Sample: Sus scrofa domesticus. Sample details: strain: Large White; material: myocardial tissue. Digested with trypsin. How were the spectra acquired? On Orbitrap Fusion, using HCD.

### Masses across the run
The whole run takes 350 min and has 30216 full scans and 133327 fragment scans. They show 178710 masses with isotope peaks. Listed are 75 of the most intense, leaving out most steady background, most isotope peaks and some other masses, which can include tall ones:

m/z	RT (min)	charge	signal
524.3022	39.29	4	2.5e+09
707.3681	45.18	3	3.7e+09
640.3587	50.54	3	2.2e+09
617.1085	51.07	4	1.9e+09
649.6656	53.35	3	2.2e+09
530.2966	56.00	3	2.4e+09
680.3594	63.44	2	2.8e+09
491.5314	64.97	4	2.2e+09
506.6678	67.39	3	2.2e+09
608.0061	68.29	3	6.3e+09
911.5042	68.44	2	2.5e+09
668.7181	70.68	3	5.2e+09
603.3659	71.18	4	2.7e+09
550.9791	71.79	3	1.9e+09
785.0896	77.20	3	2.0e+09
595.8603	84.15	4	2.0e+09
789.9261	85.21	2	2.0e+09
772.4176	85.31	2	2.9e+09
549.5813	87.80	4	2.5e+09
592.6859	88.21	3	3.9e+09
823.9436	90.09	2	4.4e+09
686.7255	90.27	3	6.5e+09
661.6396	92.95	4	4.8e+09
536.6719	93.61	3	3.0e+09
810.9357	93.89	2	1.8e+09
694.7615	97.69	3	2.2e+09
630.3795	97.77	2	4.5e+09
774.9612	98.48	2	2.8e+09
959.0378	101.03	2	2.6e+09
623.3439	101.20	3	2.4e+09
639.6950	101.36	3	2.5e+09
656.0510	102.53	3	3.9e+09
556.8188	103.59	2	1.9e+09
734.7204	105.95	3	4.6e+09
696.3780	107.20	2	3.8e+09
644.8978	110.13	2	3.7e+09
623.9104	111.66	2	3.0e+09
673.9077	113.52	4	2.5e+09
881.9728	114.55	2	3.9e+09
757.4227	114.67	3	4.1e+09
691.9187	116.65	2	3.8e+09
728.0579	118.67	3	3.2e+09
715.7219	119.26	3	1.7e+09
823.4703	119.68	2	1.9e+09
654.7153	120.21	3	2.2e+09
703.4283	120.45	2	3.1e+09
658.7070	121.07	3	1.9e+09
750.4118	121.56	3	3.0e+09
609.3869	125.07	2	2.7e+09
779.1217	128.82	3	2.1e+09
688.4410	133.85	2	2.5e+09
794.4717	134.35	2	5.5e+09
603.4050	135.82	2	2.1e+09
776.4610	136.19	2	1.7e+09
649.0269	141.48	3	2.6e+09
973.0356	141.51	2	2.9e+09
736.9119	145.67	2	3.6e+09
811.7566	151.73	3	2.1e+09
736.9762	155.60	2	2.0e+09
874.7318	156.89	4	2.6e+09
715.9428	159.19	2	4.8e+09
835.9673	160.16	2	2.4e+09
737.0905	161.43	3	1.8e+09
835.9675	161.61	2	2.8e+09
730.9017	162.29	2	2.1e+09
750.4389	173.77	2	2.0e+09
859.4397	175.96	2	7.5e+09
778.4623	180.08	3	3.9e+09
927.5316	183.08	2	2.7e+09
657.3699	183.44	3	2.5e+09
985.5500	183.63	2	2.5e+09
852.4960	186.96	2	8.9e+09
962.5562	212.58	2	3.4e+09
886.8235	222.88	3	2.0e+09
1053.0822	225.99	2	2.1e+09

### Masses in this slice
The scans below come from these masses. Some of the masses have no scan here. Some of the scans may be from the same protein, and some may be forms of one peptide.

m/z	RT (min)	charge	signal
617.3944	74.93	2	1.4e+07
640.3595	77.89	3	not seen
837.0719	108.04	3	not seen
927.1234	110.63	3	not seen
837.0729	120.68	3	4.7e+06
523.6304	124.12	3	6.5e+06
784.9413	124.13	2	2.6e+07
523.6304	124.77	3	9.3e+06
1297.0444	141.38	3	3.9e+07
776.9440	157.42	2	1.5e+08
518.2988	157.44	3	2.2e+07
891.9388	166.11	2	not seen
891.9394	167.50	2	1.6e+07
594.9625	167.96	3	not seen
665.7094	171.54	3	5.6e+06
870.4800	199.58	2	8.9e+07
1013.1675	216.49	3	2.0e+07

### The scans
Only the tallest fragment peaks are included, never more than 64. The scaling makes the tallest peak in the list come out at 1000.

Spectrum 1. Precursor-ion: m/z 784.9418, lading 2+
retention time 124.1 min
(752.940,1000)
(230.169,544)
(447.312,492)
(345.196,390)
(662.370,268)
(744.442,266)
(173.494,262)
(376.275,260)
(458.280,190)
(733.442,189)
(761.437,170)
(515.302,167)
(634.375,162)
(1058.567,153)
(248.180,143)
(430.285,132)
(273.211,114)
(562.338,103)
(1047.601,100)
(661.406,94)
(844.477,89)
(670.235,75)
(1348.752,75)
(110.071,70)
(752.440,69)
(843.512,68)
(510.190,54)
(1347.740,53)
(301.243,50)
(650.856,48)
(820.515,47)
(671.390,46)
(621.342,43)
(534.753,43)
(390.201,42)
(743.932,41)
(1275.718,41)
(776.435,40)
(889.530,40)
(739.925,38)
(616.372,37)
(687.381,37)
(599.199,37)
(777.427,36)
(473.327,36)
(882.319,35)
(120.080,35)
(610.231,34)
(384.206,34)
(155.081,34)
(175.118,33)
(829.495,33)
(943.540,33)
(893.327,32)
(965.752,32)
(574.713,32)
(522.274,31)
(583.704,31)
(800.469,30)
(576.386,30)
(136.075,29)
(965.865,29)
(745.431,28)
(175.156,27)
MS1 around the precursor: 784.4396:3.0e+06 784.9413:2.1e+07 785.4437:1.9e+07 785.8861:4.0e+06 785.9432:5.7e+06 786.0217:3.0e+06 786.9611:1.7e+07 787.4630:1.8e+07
Peaks accounted for: 752.940 is p-CH4SO^2, 230.169 is cleaved tag, 447.312 is y2, 345.196 is b1, 662.370 is b4, 744.442 is y5-CH4SO, 376.275 is y1, 458.280 is b2, 733.442 is a5, 761.437 is b5, 515.302 is b3, 634.375 is a4, 1058.567 is b8-CH4SO, 430.285 is a2, 562.338 is y3, 1047.601 is y8-CH4SO, 661.406 is y4, 844.477 is b6-CH4SO, 843.512 is y6-CH4SO, 120.080 is Imm-F, 943.540 is b7-CH4SO
Leading candidate: [TMT6plex]-DIGFVM[Oxidation]VDAK[TMT6plex] - 99%
Protein: Calsequestrin (A0A8D0UHZ0)

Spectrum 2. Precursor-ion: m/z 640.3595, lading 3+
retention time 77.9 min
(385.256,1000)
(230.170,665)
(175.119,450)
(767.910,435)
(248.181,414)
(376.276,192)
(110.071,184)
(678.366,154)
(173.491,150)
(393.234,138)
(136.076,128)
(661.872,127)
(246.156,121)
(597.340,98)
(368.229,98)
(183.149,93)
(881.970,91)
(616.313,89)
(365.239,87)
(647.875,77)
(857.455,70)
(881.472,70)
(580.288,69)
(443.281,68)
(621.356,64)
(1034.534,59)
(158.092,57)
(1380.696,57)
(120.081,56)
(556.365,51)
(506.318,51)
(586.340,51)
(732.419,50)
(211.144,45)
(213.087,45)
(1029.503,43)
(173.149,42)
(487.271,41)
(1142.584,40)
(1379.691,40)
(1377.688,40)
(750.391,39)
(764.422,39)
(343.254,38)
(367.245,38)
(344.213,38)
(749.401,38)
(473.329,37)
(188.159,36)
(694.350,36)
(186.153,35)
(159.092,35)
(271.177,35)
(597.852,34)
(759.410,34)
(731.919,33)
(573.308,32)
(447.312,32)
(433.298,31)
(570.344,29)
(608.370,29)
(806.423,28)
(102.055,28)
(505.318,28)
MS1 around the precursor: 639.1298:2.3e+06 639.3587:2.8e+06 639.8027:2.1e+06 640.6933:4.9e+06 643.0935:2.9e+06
Peaks accounted for: 385.256 is y3, 230.170 is cleaved tag, 175.119 is y1, 767.910 is b10^2, 678.366 is b4, 393.234 is b1, 136.076 is Imm-Y, 661.872 is b8^2, 597.340 is y5, 368.229 is y3-NH3, 183.149 is int(PL-CO), 365.239 is a1, 621.356 is y9^2, 158.092 is y1-NH3, 506.318 is b2, 211.144 is int(PL), 213.087 is int(PD), 367.245 is y3-H2O, 749.401 is b5, 271.177 is y2-NH3, 102.055 is Imm-E
Leading candidate: [TMT6plex]-YLGDASK[TMT6plex]EPDPLR - 99%
Protein: NADH dehydrogenase [ubiquinone] 1 beta subcomplex subunit 7 (NDUFB7, F1SCH1)

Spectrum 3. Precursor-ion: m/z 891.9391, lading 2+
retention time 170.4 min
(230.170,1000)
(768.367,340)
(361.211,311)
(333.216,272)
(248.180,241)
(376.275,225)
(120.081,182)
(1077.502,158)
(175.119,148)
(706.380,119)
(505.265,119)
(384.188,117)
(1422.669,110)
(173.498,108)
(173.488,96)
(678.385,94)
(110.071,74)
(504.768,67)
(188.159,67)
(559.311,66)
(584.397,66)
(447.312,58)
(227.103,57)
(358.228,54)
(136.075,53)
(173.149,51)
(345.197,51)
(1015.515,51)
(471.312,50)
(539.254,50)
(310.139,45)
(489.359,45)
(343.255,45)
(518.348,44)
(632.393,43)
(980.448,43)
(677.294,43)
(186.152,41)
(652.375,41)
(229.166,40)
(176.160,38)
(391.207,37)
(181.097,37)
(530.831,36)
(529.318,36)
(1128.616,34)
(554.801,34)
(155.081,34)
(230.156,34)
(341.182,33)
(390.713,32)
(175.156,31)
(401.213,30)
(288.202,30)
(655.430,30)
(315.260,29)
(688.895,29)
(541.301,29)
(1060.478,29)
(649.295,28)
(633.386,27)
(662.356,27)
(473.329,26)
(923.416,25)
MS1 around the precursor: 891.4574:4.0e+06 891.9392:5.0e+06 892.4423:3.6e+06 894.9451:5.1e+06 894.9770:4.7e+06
Peaks accounted for: 230.170 is cleaved tag, 768.367 is y6, 361.211 is b1, 333.216 is a1, 120.081 is Imm-F, 1077.502 is y9, 175.119 is y1, 706.380 is b4, 384.188 is y3-NH3, 1422.669 is y12, 678.385 is a4, 559.311 is b3, 136.075 is Imm-Y, 1015.515 is b7, 539.254 is y9^2, 310.139 is int(PPD), 980.448 is y8, 677.294 is int(PPDYGF), 401.213 is y3, 541.301 is b3-H2O, 1060.478 is y9-NH3
Leading candidate: [TMT6plex]-MPTFPPDYGFPER - 99%
Protein: NADH dehydrogenase [ubiquinone] 1 beta subcomplex subunit 7 (NDUFB7, F1SCH1)

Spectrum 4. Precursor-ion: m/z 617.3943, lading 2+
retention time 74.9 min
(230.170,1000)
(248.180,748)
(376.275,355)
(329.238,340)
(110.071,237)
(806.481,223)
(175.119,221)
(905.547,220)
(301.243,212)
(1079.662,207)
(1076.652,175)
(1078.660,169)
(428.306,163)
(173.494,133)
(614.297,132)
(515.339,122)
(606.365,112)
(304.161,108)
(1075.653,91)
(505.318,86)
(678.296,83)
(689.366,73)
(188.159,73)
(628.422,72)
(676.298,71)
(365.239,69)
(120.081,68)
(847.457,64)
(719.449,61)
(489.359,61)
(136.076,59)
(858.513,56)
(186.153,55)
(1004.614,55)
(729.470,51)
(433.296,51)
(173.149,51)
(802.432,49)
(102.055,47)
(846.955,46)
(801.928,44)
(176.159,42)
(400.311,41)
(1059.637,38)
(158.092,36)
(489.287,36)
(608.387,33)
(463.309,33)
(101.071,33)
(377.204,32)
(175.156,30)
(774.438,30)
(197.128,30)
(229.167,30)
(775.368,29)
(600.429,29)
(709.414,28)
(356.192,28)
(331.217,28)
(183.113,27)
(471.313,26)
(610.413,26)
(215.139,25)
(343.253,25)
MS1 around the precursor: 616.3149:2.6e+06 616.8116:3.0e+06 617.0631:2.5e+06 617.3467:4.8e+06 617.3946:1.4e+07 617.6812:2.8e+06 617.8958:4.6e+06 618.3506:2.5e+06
Peaks accounted for: 230.170 is cleaved tag, 376.275 is y1, 329.238 is b1, 806.481 is y5, 905.547 is y6, 301.243 is a1, 428.306 is b2, 515.339 is b3, 606.365 is y3, 505.318 is y2, 628.422 is b4, 719.449 is y4, 858.513 is b6, 729.470 is b5, 102.055 is Imm-E, 400.311 is a2, 608.387 is p-H2O^2, 600.429 is a4, 610.413 is b4-H2O
Leading candidate: [TMT6plex]-VVSLTEK[TMT6plex] - 99%
Protein: Calsequestrin (A0A8D0UHZ0)

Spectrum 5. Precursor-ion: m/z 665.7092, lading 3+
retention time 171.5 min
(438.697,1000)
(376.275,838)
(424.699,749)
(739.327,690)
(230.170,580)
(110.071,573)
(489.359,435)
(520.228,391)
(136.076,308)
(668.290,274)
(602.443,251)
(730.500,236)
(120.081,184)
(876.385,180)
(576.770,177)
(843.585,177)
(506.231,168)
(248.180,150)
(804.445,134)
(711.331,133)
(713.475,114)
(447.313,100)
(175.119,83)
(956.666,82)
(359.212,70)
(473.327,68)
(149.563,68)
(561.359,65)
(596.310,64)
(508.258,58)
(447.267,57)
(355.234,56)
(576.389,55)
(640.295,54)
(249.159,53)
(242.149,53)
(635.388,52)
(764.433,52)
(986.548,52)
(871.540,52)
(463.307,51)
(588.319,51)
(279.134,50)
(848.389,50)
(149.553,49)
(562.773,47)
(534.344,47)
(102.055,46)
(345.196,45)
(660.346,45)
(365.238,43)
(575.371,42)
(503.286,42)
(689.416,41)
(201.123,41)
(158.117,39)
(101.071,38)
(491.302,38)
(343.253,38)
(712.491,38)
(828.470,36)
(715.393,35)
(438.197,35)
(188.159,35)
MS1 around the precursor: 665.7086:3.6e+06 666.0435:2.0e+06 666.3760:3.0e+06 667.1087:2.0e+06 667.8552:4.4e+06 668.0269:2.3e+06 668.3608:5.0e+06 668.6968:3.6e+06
Peaks accounted for: 438.697 is b5^2, 376.275 is y1, 739.327 is b4, 230.170 is cleaved tag, 110.071 is Imm-H, 489.359 is y2, 520.228 is b6^2, 136.076 is Imm-Y, 668.290 is b3, 602.443 is y3, 730.500 is y4, 876.385 is b5, 576.770 is b7^2, 843.585 is y5, 711.331 is a4, 713.475 is y4-NH3, 956.666 is y6, 508.258 is b2, 355.234 is int(LIQ), 640.295 is a3, 242.149 is int(IQ), 848.389 is a5, 345.196 is b1, 101.071 is Imm-Q, 712.491 is y4-H2O
Leading candidate: [TMT6plex]-DYC[Carbamidomethyl]AHYLIQLLK[TMT6plex] - 99%
Protein: NADH dehydrogenase [ubiquinone] 1 beta subcomplex subunit 7 (NDUFB7, F1SCH1)

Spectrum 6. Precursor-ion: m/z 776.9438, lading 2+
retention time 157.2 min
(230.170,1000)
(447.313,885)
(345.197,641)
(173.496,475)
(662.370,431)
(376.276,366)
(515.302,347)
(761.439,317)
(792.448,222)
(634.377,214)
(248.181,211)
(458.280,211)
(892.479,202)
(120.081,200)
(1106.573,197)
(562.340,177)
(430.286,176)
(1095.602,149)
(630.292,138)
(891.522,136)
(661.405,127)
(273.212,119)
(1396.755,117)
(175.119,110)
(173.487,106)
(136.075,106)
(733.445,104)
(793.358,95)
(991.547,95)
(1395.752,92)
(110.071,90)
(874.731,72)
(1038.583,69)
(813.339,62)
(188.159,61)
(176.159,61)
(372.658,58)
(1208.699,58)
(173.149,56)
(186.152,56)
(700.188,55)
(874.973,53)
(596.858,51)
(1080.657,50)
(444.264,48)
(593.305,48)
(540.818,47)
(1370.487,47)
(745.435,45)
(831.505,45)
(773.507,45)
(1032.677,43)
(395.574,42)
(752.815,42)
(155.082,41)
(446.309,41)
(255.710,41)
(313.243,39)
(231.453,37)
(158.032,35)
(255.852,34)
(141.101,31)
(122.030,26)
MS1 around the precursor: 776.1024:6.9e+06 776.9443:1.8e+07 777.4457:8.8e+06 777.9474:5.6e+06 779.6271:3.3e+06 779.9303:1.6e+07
Compared with scan 1, this peptide measures about 16.00 Da lighter. Shared peaks include scan 1's b2, b3, b4, b5, y1, y2, y3 and y4.
Peaks accounted for: 230.170 is cleaved tag, 447.313 is y2, 345.197 is b1, 662.370 is b4, 376.276 is y1, 515.302 is b3, 761.439 is b5, 792.448 is y5, 634.377 is a4, 458.280 is b2, 892.479 is b6, 120.081 is Imm-F, 1106.573 is b8, 562.340 is y3, 430.286 is a2, 1095.602 is y8, 891.522 is y6, 661.405 is y4, 733.445 is a5, 991.547 is b7, 1038.583 is y7, 1208.699 is y9
Leading candidate: [TMT6plex]-DIGFVMVDAK[TMT6plex] - 99%
Protein: Calsequestrin (A0A8D0UHZ0)

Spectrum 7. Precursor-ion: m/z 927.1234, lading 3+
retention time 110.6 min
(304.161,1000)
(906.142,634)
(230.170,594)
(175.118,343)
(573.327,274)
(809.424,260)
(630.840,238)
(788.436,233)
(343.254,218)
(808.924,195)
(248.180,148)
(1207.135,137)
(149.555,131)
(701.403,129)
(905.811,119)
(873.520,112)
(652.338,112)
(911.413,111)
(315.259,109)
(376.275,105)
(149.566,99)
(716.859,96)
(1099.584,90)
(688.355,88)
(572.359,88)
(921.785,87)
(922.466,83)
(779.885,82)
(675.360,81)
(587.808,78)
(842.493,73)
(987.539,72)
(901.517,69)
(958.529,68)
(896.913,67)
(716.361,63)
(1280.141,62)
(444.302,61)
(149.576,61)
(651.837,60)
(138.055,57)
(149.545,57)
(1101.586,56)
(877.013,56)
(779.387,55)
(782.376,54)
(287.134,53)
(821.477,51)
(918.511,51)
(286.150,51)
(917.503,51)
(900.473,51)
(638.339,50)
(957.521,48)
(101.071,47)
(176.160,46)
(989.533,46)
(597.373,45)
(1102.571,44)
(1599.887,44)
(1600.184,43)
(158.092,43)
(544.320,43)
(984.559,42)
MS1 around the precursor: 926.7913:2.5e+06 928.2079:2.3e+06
Peaks accounted for: 230.170 is cleaved tag, 175.118 is y1, 652.338 is b9^2 13C, 716.859 is b10^2 13C, 675.360 is y5, 587.808 is b8^2, 987.539 is y8, 716.361 is b10^2, 651.837 is b9^2, 286.150 is y2-NH3, 101.071 is Imm-Q, 1102.571 is y9, 158.092 is y1-NH3, 544.320 is y4
Leading candidate: [TMT6plex]-EREMVATQQEMNDAQLMLQQR isolated at M+1 - 85%
Protein: NADH dehydrogenase [ubiquinone] 1 beta subcomplex subunit 7 (NDUFB7, F1SCH1)

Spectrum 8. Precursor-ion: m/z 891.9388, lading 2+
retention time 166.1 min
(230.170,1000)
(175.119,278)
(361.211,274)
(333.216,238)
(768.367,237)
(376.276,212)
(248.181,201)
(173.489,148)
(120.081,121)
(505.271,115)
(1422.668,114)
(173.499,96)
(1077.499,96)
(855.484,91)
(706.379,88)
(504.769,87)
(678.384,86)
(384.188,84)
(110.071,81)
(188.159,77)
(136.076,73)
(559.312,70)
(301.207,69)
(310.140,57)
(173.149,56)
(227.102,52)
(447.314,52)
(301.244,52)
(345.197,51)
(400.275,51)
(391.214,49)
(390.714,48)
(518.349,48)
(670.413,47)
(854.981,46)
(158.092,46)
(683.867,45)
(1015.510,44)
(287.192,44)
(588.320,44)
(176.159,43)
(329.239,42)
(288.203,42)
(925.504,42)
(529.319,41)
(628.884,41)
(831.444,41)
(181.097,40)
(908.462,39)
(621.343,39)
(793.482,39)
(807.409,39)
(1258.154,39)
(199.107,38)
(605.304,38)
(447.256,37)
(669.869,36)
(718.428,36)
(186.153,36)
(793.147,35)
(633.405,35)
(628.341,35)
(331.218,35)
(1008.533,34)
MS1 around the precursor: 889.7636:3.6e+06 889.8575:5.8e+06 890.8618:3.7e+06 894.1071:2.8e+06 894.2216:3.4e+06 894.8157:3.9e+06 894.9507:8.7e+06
Same precursor as scan 3, but 4 min earlier. The peaks in common include that scan's b1, b3, b4, b7, y1, y6, y9 and y12.
Peaks accounted for: 230.170 is cleaved tag, 175.119 is y1, 361.211 is b1, 333.216 is a1, 768.367 is y6, 120.081 is Imm-F, 1422.668 is y12, 1077.499 is y9, 706.379 is b4, 678.384 is a4, 384.188 is y3-NH3, 136.076 is Imm-Y, 559.312 is b3, 310.140 is int(PPD), 158.092 is y1-NH3, 1015.510 is b7, 605.304 is y5
Leading candidate: [TMT6plex]-MPTFPPDYGFPER - 99%
Protein: NADH dehydrogenase [ubiquinone] 1 beta subcomplex subunit 7 (NDUFB7, F1SCH1)

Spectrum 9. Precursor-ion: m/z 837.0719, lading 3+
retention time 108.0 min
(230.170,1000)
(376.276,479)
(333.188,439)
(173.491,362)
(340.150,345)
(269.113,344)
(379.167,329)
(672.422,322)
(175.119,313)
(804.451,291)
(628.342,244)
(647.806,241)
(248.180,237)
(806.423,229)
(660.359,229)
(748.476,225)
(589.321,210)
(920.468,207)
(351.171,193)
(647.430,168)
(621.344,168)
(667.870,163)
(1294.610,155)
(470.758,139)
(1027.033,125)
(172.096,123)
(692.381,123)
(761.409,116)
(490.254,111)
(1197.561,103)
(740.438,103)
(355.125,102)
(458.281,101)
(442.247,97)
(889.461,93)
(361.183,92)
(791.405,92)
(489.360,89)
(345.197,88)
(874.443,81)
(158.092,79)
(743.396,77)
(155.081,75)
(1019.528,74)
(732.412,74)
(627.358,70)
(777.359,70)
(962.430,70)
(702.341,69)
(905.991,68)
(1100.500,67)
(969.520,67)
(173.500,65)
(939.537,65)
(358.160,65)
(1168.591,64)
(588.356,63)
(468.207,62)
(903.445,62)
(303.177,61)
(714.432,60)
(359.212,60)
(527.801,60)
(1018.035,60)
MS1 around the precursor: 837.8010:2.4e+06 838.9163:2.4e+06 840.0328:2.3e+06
Peaks accounted for: 230.170 is cleaved tag, 175.119 is y1, 660.359 is b4, 589.321 is b3, 761.409 is b5, 490.254 is b2, 740.438 is y6-CH4SO, 889.461 is b6, 158.092 is y1-NH3, 743.396 is b5-H2O, 627.358 is y5-CH4SO, 939.537 is y8-CH4SO, 303.177 is y2, 359.212 is b1
Leading candidate: [TMT6plex]-EMVATQQEMNDAQLM[Oxidation]LQQR - 90%; alternatively [TMT6plex]-EMVATQQEM[Oxidation]NDAQLMLQQR - 10%
The doubt is over which residue is modified.
Protein: NADH dehydrogenase [ubiquinone] 1 beta subcomplex subunit 7 (NDUFB7, F1SCH1)

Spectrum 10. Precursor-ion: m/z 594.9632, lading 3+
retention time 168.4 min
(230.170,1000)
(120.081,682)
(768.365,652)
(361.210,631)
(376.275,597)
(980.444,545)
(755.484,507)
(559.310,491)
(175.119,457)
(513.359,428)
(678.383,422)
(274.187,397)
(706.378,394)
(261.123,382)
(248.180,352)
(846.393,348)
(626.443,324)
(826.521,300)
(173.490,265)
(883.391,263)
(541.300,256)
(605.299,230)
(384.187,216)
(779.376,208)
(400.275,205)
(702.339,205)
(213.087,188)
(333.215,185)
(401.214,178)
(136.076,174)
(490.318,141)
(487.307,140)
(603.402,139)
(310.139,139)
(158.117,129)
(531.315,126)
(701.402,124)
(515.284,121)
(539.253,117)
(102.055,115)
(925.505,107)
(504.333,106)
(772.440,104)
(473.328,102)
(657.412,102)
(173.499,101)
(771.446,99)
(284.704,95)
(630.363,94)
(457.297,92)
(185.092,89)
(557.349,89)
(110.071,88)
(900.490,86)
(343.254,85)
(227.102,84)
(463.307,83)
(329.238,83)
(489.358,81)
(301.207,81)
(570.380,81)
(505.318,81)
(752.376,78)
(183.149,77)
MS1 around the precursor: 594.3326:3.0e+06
Same neutral mass as scan 3, in a different charge state, but 2 min earlier. Shared peaks include scan 3's b1, b3, b4, y1, y3, y6, y8 and y9^2.
Peaks accounted for: 230.170 is cleaved tag, 120.081 is Imm-F, 768.365 is y6, 361.210 is b1, 980.444 is y8, 559.310 is b3, 175.119 is y1, 678.383 is a4, 706.378 is b4, 883.391 is y7, 541.300 is b3-H2O, 605.299 is y5, 384.187 is y3-NH3, 333.215 is a1, 401.214 is y3, 136.076 is Imm-Y, 310.139 is int(PPD), 531.315 is a3, 539.253 is y9^2, 102.055 is Imm-E, 900.490 is b6
Leading candidate: [TMT6plex]-MPTFPPDYGFPER - 99%
Protein: NADH dehydrogenase [ubiquinone] 1 beta subcomplex subunit 7 (NDUFB7, F1SCH1)
Apparently also in the isolation window: [TMT6plex]-AVLLEALGSPSEDVR/3 at m/z 595.67, with 274.187 is y2, 400.275 is b2, 513.359 is b3, 626.443 is b4, 702.339 is y6, 755.484 is b5, 826.521 is b6, 846.393 is y8

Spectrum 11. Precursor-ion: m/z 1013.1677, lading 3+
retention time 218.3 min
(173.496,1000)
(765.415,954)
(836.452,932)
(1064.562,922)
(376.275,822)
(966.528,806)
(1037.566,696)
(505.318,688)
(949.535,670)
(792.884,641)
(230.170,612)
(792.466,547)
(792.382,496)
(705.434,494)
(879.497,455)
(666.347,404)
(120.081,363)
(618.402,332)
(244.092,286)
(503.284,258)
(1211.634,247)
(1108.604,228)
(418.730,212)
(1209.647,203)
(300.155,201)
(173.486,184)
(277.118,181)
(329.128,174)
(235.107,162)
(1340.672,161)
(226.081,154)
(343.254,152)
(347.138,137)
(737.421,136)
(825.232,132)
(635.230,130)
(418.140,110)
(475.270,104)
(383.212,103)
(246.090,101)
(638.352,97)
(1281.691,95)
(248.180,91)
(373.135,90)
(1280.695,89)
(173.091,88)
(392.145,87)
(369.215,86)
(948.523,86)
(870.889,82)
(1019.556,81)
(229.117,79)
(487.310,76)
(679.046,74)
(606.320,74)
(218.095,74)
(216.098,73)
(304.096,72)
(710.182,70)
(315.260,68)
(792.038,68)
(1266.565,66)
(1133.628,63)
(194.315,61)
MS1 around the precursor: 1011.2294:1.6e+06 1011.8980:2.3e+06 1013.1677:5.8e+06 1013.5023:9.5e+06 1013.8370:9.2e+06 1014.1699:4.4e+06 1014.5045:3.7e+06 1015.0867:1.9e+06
Peaks accounted for: -
Leading candidate: unknown

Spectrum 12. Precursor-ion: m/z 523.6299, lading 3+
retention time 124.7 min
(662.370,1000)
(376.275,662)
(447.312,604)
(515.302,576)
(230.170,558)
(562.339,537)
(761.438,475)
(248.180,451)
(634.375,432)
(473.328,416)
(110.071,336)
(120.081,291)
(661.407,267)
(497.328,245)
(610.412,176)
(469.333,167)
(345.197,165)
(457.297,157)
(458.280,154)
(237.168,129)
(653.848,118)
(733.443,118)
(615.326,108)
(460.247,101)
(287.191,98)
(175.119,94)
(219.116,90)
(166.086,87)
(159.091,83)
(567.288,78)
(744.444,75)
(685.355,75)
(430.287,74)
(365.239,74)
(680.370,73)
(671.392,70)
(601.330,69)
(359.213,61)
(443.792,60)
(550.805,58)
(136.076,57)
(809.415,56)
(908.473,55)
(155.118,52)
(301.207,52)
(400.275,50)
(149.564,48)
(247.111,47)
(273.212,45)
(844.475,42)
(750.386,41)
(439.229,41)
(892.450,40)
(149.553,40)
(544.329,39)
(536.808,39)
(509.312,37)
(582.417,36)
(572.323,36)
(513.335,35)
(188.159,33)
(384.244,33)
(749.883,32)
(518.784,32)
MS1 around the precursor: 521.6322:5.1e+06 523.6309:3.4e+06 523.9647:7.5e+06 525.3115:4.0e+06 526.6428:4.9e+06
The same neutral mass as scan 1, in a different charge state. Shared peaks include that scan's b2, b3, b4, b5, y1, y2, y3 and y4.
Peaks accounted for: 662.370 is b4, 376.275 is y1, 447.312 is y2, 515.302 is b3, 230.170 is cleaved tag, 562.339 is y3, 761.438 is b5, 634.375 is a4, 120.081 is Imm-F, 661.407 is y4, 345.197 is b1, 458.280 is b2, 733.443 is a5, 219.116 is int(VM[Oxidation]-CO), 744.444 is y5-CH4SO, 430.287 is a2, 908.473 is b6, 247.111 is int(VM[Oxidation]), 844.475 is b6-CH4SO, 544.329 is y3-H2O, 518.784 is y7-H2O^2
Leading candidate: [TMT6plex]-DIGFVM[Oxidation]VDAK[TMT6plex] - 99%
Protein: Calsequestrin (A0A8D0UHZ0)

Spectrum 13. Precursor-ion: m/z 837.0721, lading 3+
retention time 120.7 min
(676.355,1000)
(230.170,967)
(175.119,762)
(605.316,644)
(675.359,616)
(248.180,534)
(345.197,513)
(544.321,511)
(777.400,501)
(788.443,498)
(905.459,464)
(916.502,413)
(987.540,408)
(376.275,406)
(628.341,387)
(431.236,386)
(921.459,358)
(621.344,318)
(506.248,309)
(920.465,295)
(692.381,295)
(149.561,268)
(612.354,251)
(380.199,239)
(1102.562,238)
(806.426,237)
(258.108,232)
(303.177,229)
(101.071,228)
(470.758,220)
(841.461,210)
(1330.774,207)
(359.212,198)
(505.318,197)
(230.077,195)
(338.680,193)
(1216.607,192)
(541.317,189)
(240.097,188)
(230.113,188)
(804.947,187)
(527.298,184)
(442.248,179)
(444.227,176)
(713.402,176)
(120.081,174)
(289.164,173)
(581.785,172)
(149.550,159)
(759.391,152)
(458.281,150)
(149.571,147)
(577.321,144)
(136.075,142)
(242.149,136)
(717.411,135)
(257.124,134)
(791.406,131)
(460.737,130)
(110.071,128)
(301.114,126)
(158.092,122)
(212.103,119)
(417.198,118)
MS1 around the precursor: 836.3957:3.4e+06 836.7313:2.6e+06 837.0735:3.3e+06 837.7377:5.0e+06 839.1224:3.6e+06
Same precursor as scan 9, but 13 min later. A modification may sit on another residue here, which would move the fragments between the two sites. Shared peaks include that scan's b1, y1 and y2.
Peaks accounted for: 676.355 is b4, 230.170 is cleaved tag, 175.119 is y1, 605.316 is b3, 675.359 is y5, 544.321 is y4, 777.400 is b5, 788.443 is y6, 905.459 is b6, 916.502 is y7, 987.540 is y8, 431.236 is y3, 506.248 is b2, 612.354 is b4-CH4SO, 1102.562 is y9, 258.108 is int(QE), 303.177 is y2, 101.071 is Imm-Q, 841.461 is b6-CH4SO, 359.212 is b1, 230.077 is int(ND), 1216.607 is y10, 541.317 is b3-CH4SO, 240.097 is int(QE-H2O), 230.113 is int(TQ), 527.298 is y4-NH3, 442.248 is b2-CH4SO, 444.227 is int(AQLM), 713.402 is b5-CH4SO, 759.391 is b5-H2O, 577.321 is a3, 242.149 is int(QL), 257.124 is int(QQ), 301.114 is int(NDA), 158.092 is y1-NH3, 212.103 is int(TQ-H2O)
Leading candidate: [TMT6plex]-EM[Oxidation]VATQQEMNDAQLMLQQR - 99%
Protein: NADH dehydrogenase [ubiquinone] 1 beta subcomplex subunit 7 (NDUFB7, F1SCH1)

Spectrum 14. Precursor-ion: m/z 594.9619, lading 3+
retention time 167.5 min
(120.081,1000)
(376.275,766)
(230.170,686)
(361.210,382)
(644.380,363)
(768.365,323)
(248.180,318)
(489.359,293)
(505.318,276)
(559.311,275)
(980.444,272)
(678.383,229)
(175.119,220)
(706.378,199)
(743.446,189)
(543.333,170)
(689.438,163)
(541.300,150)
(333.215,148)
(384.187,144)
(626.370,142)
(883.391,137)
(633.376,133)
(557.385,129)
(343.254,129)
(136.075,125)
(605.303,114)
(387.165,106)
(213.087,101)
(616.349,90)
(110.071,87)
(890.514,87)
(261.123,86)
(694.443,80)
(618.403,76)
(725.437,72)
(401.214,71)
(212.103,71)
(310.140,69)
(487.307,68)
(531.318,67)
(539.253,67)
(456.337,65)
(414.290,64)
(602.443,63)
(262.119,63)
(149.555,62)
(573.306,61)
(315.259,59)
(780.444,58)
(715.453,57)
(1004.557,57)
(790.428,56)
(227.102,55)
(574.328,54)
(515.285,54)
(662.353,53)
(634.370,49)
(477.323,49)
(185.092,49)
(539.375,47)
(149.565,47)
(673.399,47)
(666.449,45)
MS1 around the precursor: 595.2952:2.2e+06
The same neutral mass as scan 3, in a different charge state, but 3 min earlier. Recurring here: scan 3's b1, b3, b4, y1, y3, y6, y8 and y9^2.
Peaks accounted for: 120.081 is Imm-F, 230.170 is cleaved tag, 361.210 is b1, 768.365 is y6, 559.311 is b3, 980.444 is y8, 678.383 is a4, 175.119 is y1, 706.378 is b4, 541.300 is b3-H2O, 333.215 is a1, 384.187 is y3-NH3, 883.391 is y7, 136.075 is Imm-Y, 605.303 is y5, 401.214 is y3, 310.140 is int(PPD), 531.318 is a3, 539.253 is y9^2
Leading candidate: [TMT6plex]-MPTFPPDYGFPER - 99%
Protein: NADH dehydrogenase [ubiquinone] 1 beta subcomplex subunit 7 (NDUFB7, F1SCH1)
Apparently also in the isolation window: [TMT6plex]-LAETVFNFQEK[TMT6plex]/3 at m/z 595.34, with 376.275 is y1, 414.290 is b2, 505.318 is y2, 543.333 is b3, 633.376 is y3, 644.380 is b4, 743.446 is b5, 780.444 is y4, 890.514 is b6, 1004.557 is b7

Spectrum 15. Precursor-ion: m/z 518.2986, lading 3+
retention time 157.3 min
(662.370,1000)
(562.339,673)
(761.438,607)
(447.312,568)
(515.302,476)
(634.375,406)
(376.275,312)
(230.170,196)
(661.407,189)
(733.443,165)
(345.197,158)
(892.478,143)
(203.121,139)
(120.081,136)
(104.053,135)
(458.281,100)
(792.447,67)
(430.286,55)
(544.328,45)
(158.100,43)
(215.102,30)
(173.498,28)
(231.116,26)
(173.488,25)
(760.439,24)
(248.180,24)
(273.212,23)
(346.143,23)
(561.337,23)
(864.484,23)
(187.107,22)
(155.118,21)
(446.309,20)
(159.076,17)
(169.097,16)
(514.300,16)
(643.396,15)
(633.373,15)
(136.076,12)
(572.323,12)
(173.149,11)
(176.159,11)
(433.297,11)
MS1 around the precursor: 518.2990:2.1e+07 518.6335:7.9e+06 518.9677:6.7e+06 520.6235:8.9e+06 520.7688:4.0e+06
Same neutral mass as scan 6, at another charge and at about the same time. The peaks in common include that scan's b4, b5, b6, y1, y2, y3, y4 and y5.
Peaks accounted for: 662.370 is b4, 562.339 is y3, 761.438 is b5, 447.312 is y2, 515.302 is b3, 634.375 is a4, 376.275 is y1, 230.170 is cleaved tag, 661.407 is y4, 733.443 is a5, 345.197 is b1, 892.478 is b6, 203.121 is int(VM-CO), 120.081 is Imm-F, 104.053 is Imm-M, 458.281 is b2, 792.447 is y5, 430.286 is a2, 544.328 is y3-H2O, 215.102 is int(VD), 231.116 is int(VM), 346.143 is int(MVD), 864.484 is a6, 187.107 is int(VD-CO), 643.396 is y4-H2O
Leading candidate: [TMT6plex]-DIGFVMVDAK[TMT6plex] - 99%
Protein: Calsequestrin (A0A8D0UHZ0)

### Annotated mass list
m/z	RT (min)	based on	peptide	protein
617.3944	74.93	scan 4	[TMT6plex]-VVSLTEK[TMT6plex]	Calsequestrin (A0A8D0UHZ0)
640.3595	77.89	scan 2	[TMT6plex]-YLGDASK[TMT6plex]EPDPLR	NDUFB7
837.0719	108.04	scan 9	[TMT6plex]-EMVATQQEMNDAQLM[Oxidation]LQQR (site uncertain)	NDUFB7
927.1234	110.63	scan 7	[TMT6plex]-EREMVATQQEMNDAQLMLQQR isolated at M+1	NDUFB7
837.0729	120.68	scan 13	[TMT6plex]-EM[Oxidation]VATQQEMNDAQLMLQQR	NDUFB7
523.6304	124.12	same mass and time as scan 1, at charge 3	[TMT6plex]-DIGFVM[Oxidation]VDAK[TMT6plex]	Calsequestrin (A0A8D0UHZ0)
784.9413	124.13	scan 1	[TMT6plex]-DIGFVM[Oxidation]VDAK[TMT6plex]	Calsequestrin (A0A8D0UHZ0)
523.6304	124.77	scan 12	[TMT6plex]-DIGFVM[Oxidation]VDAK[TMT6plex]	Calsequestrin (A0A8D0UHZ0)
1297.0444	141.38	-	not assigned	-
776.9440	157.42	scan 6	[TMT6plex]-DIGFVMVDAK[TMT6plex]	Calsequestrin (A0A8D0UHZ0)
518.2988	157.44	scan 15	[TMT6plex]-DIGFVMVDAK[TMT6plex]	Calsequestrin (A0A8D0UHZ0)
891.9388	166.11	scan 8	[TMT6plex]-MPTFPPDYGFPER	NDUFB7
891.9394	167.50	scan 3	[TMT6plex]-MPTFPPDYGFPER	NDUFB7
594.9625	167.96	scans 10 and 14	[TMT6plex]-MPTFPPDYGFPER	NDUFB7
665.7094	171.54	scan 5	[TMT6plex]-DYC[Carbamidomethyl]AHYLIQLLK[TMT6plex]	NDUFB7
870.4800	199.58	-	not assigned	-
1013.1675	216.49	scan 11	not assigned	-

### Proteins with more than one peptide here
- Scans 1, 4, 6, 12 and 15: 2 peptides of Calsequestrin (A0A8D0UHZ0). These scans cover residues 34-40 and 88-97 of its 409 residues.
- Scans 2, 3, 5, 7, 8, 9, 10, 13 and 14: 5 peptides of NADH dehydrogenase [ubiquinone] 1 beta subcomplex subunit 7 (NDUFB7, F1SCH1). These scans cover residues 9-34 and 36-68 of its 137 residues.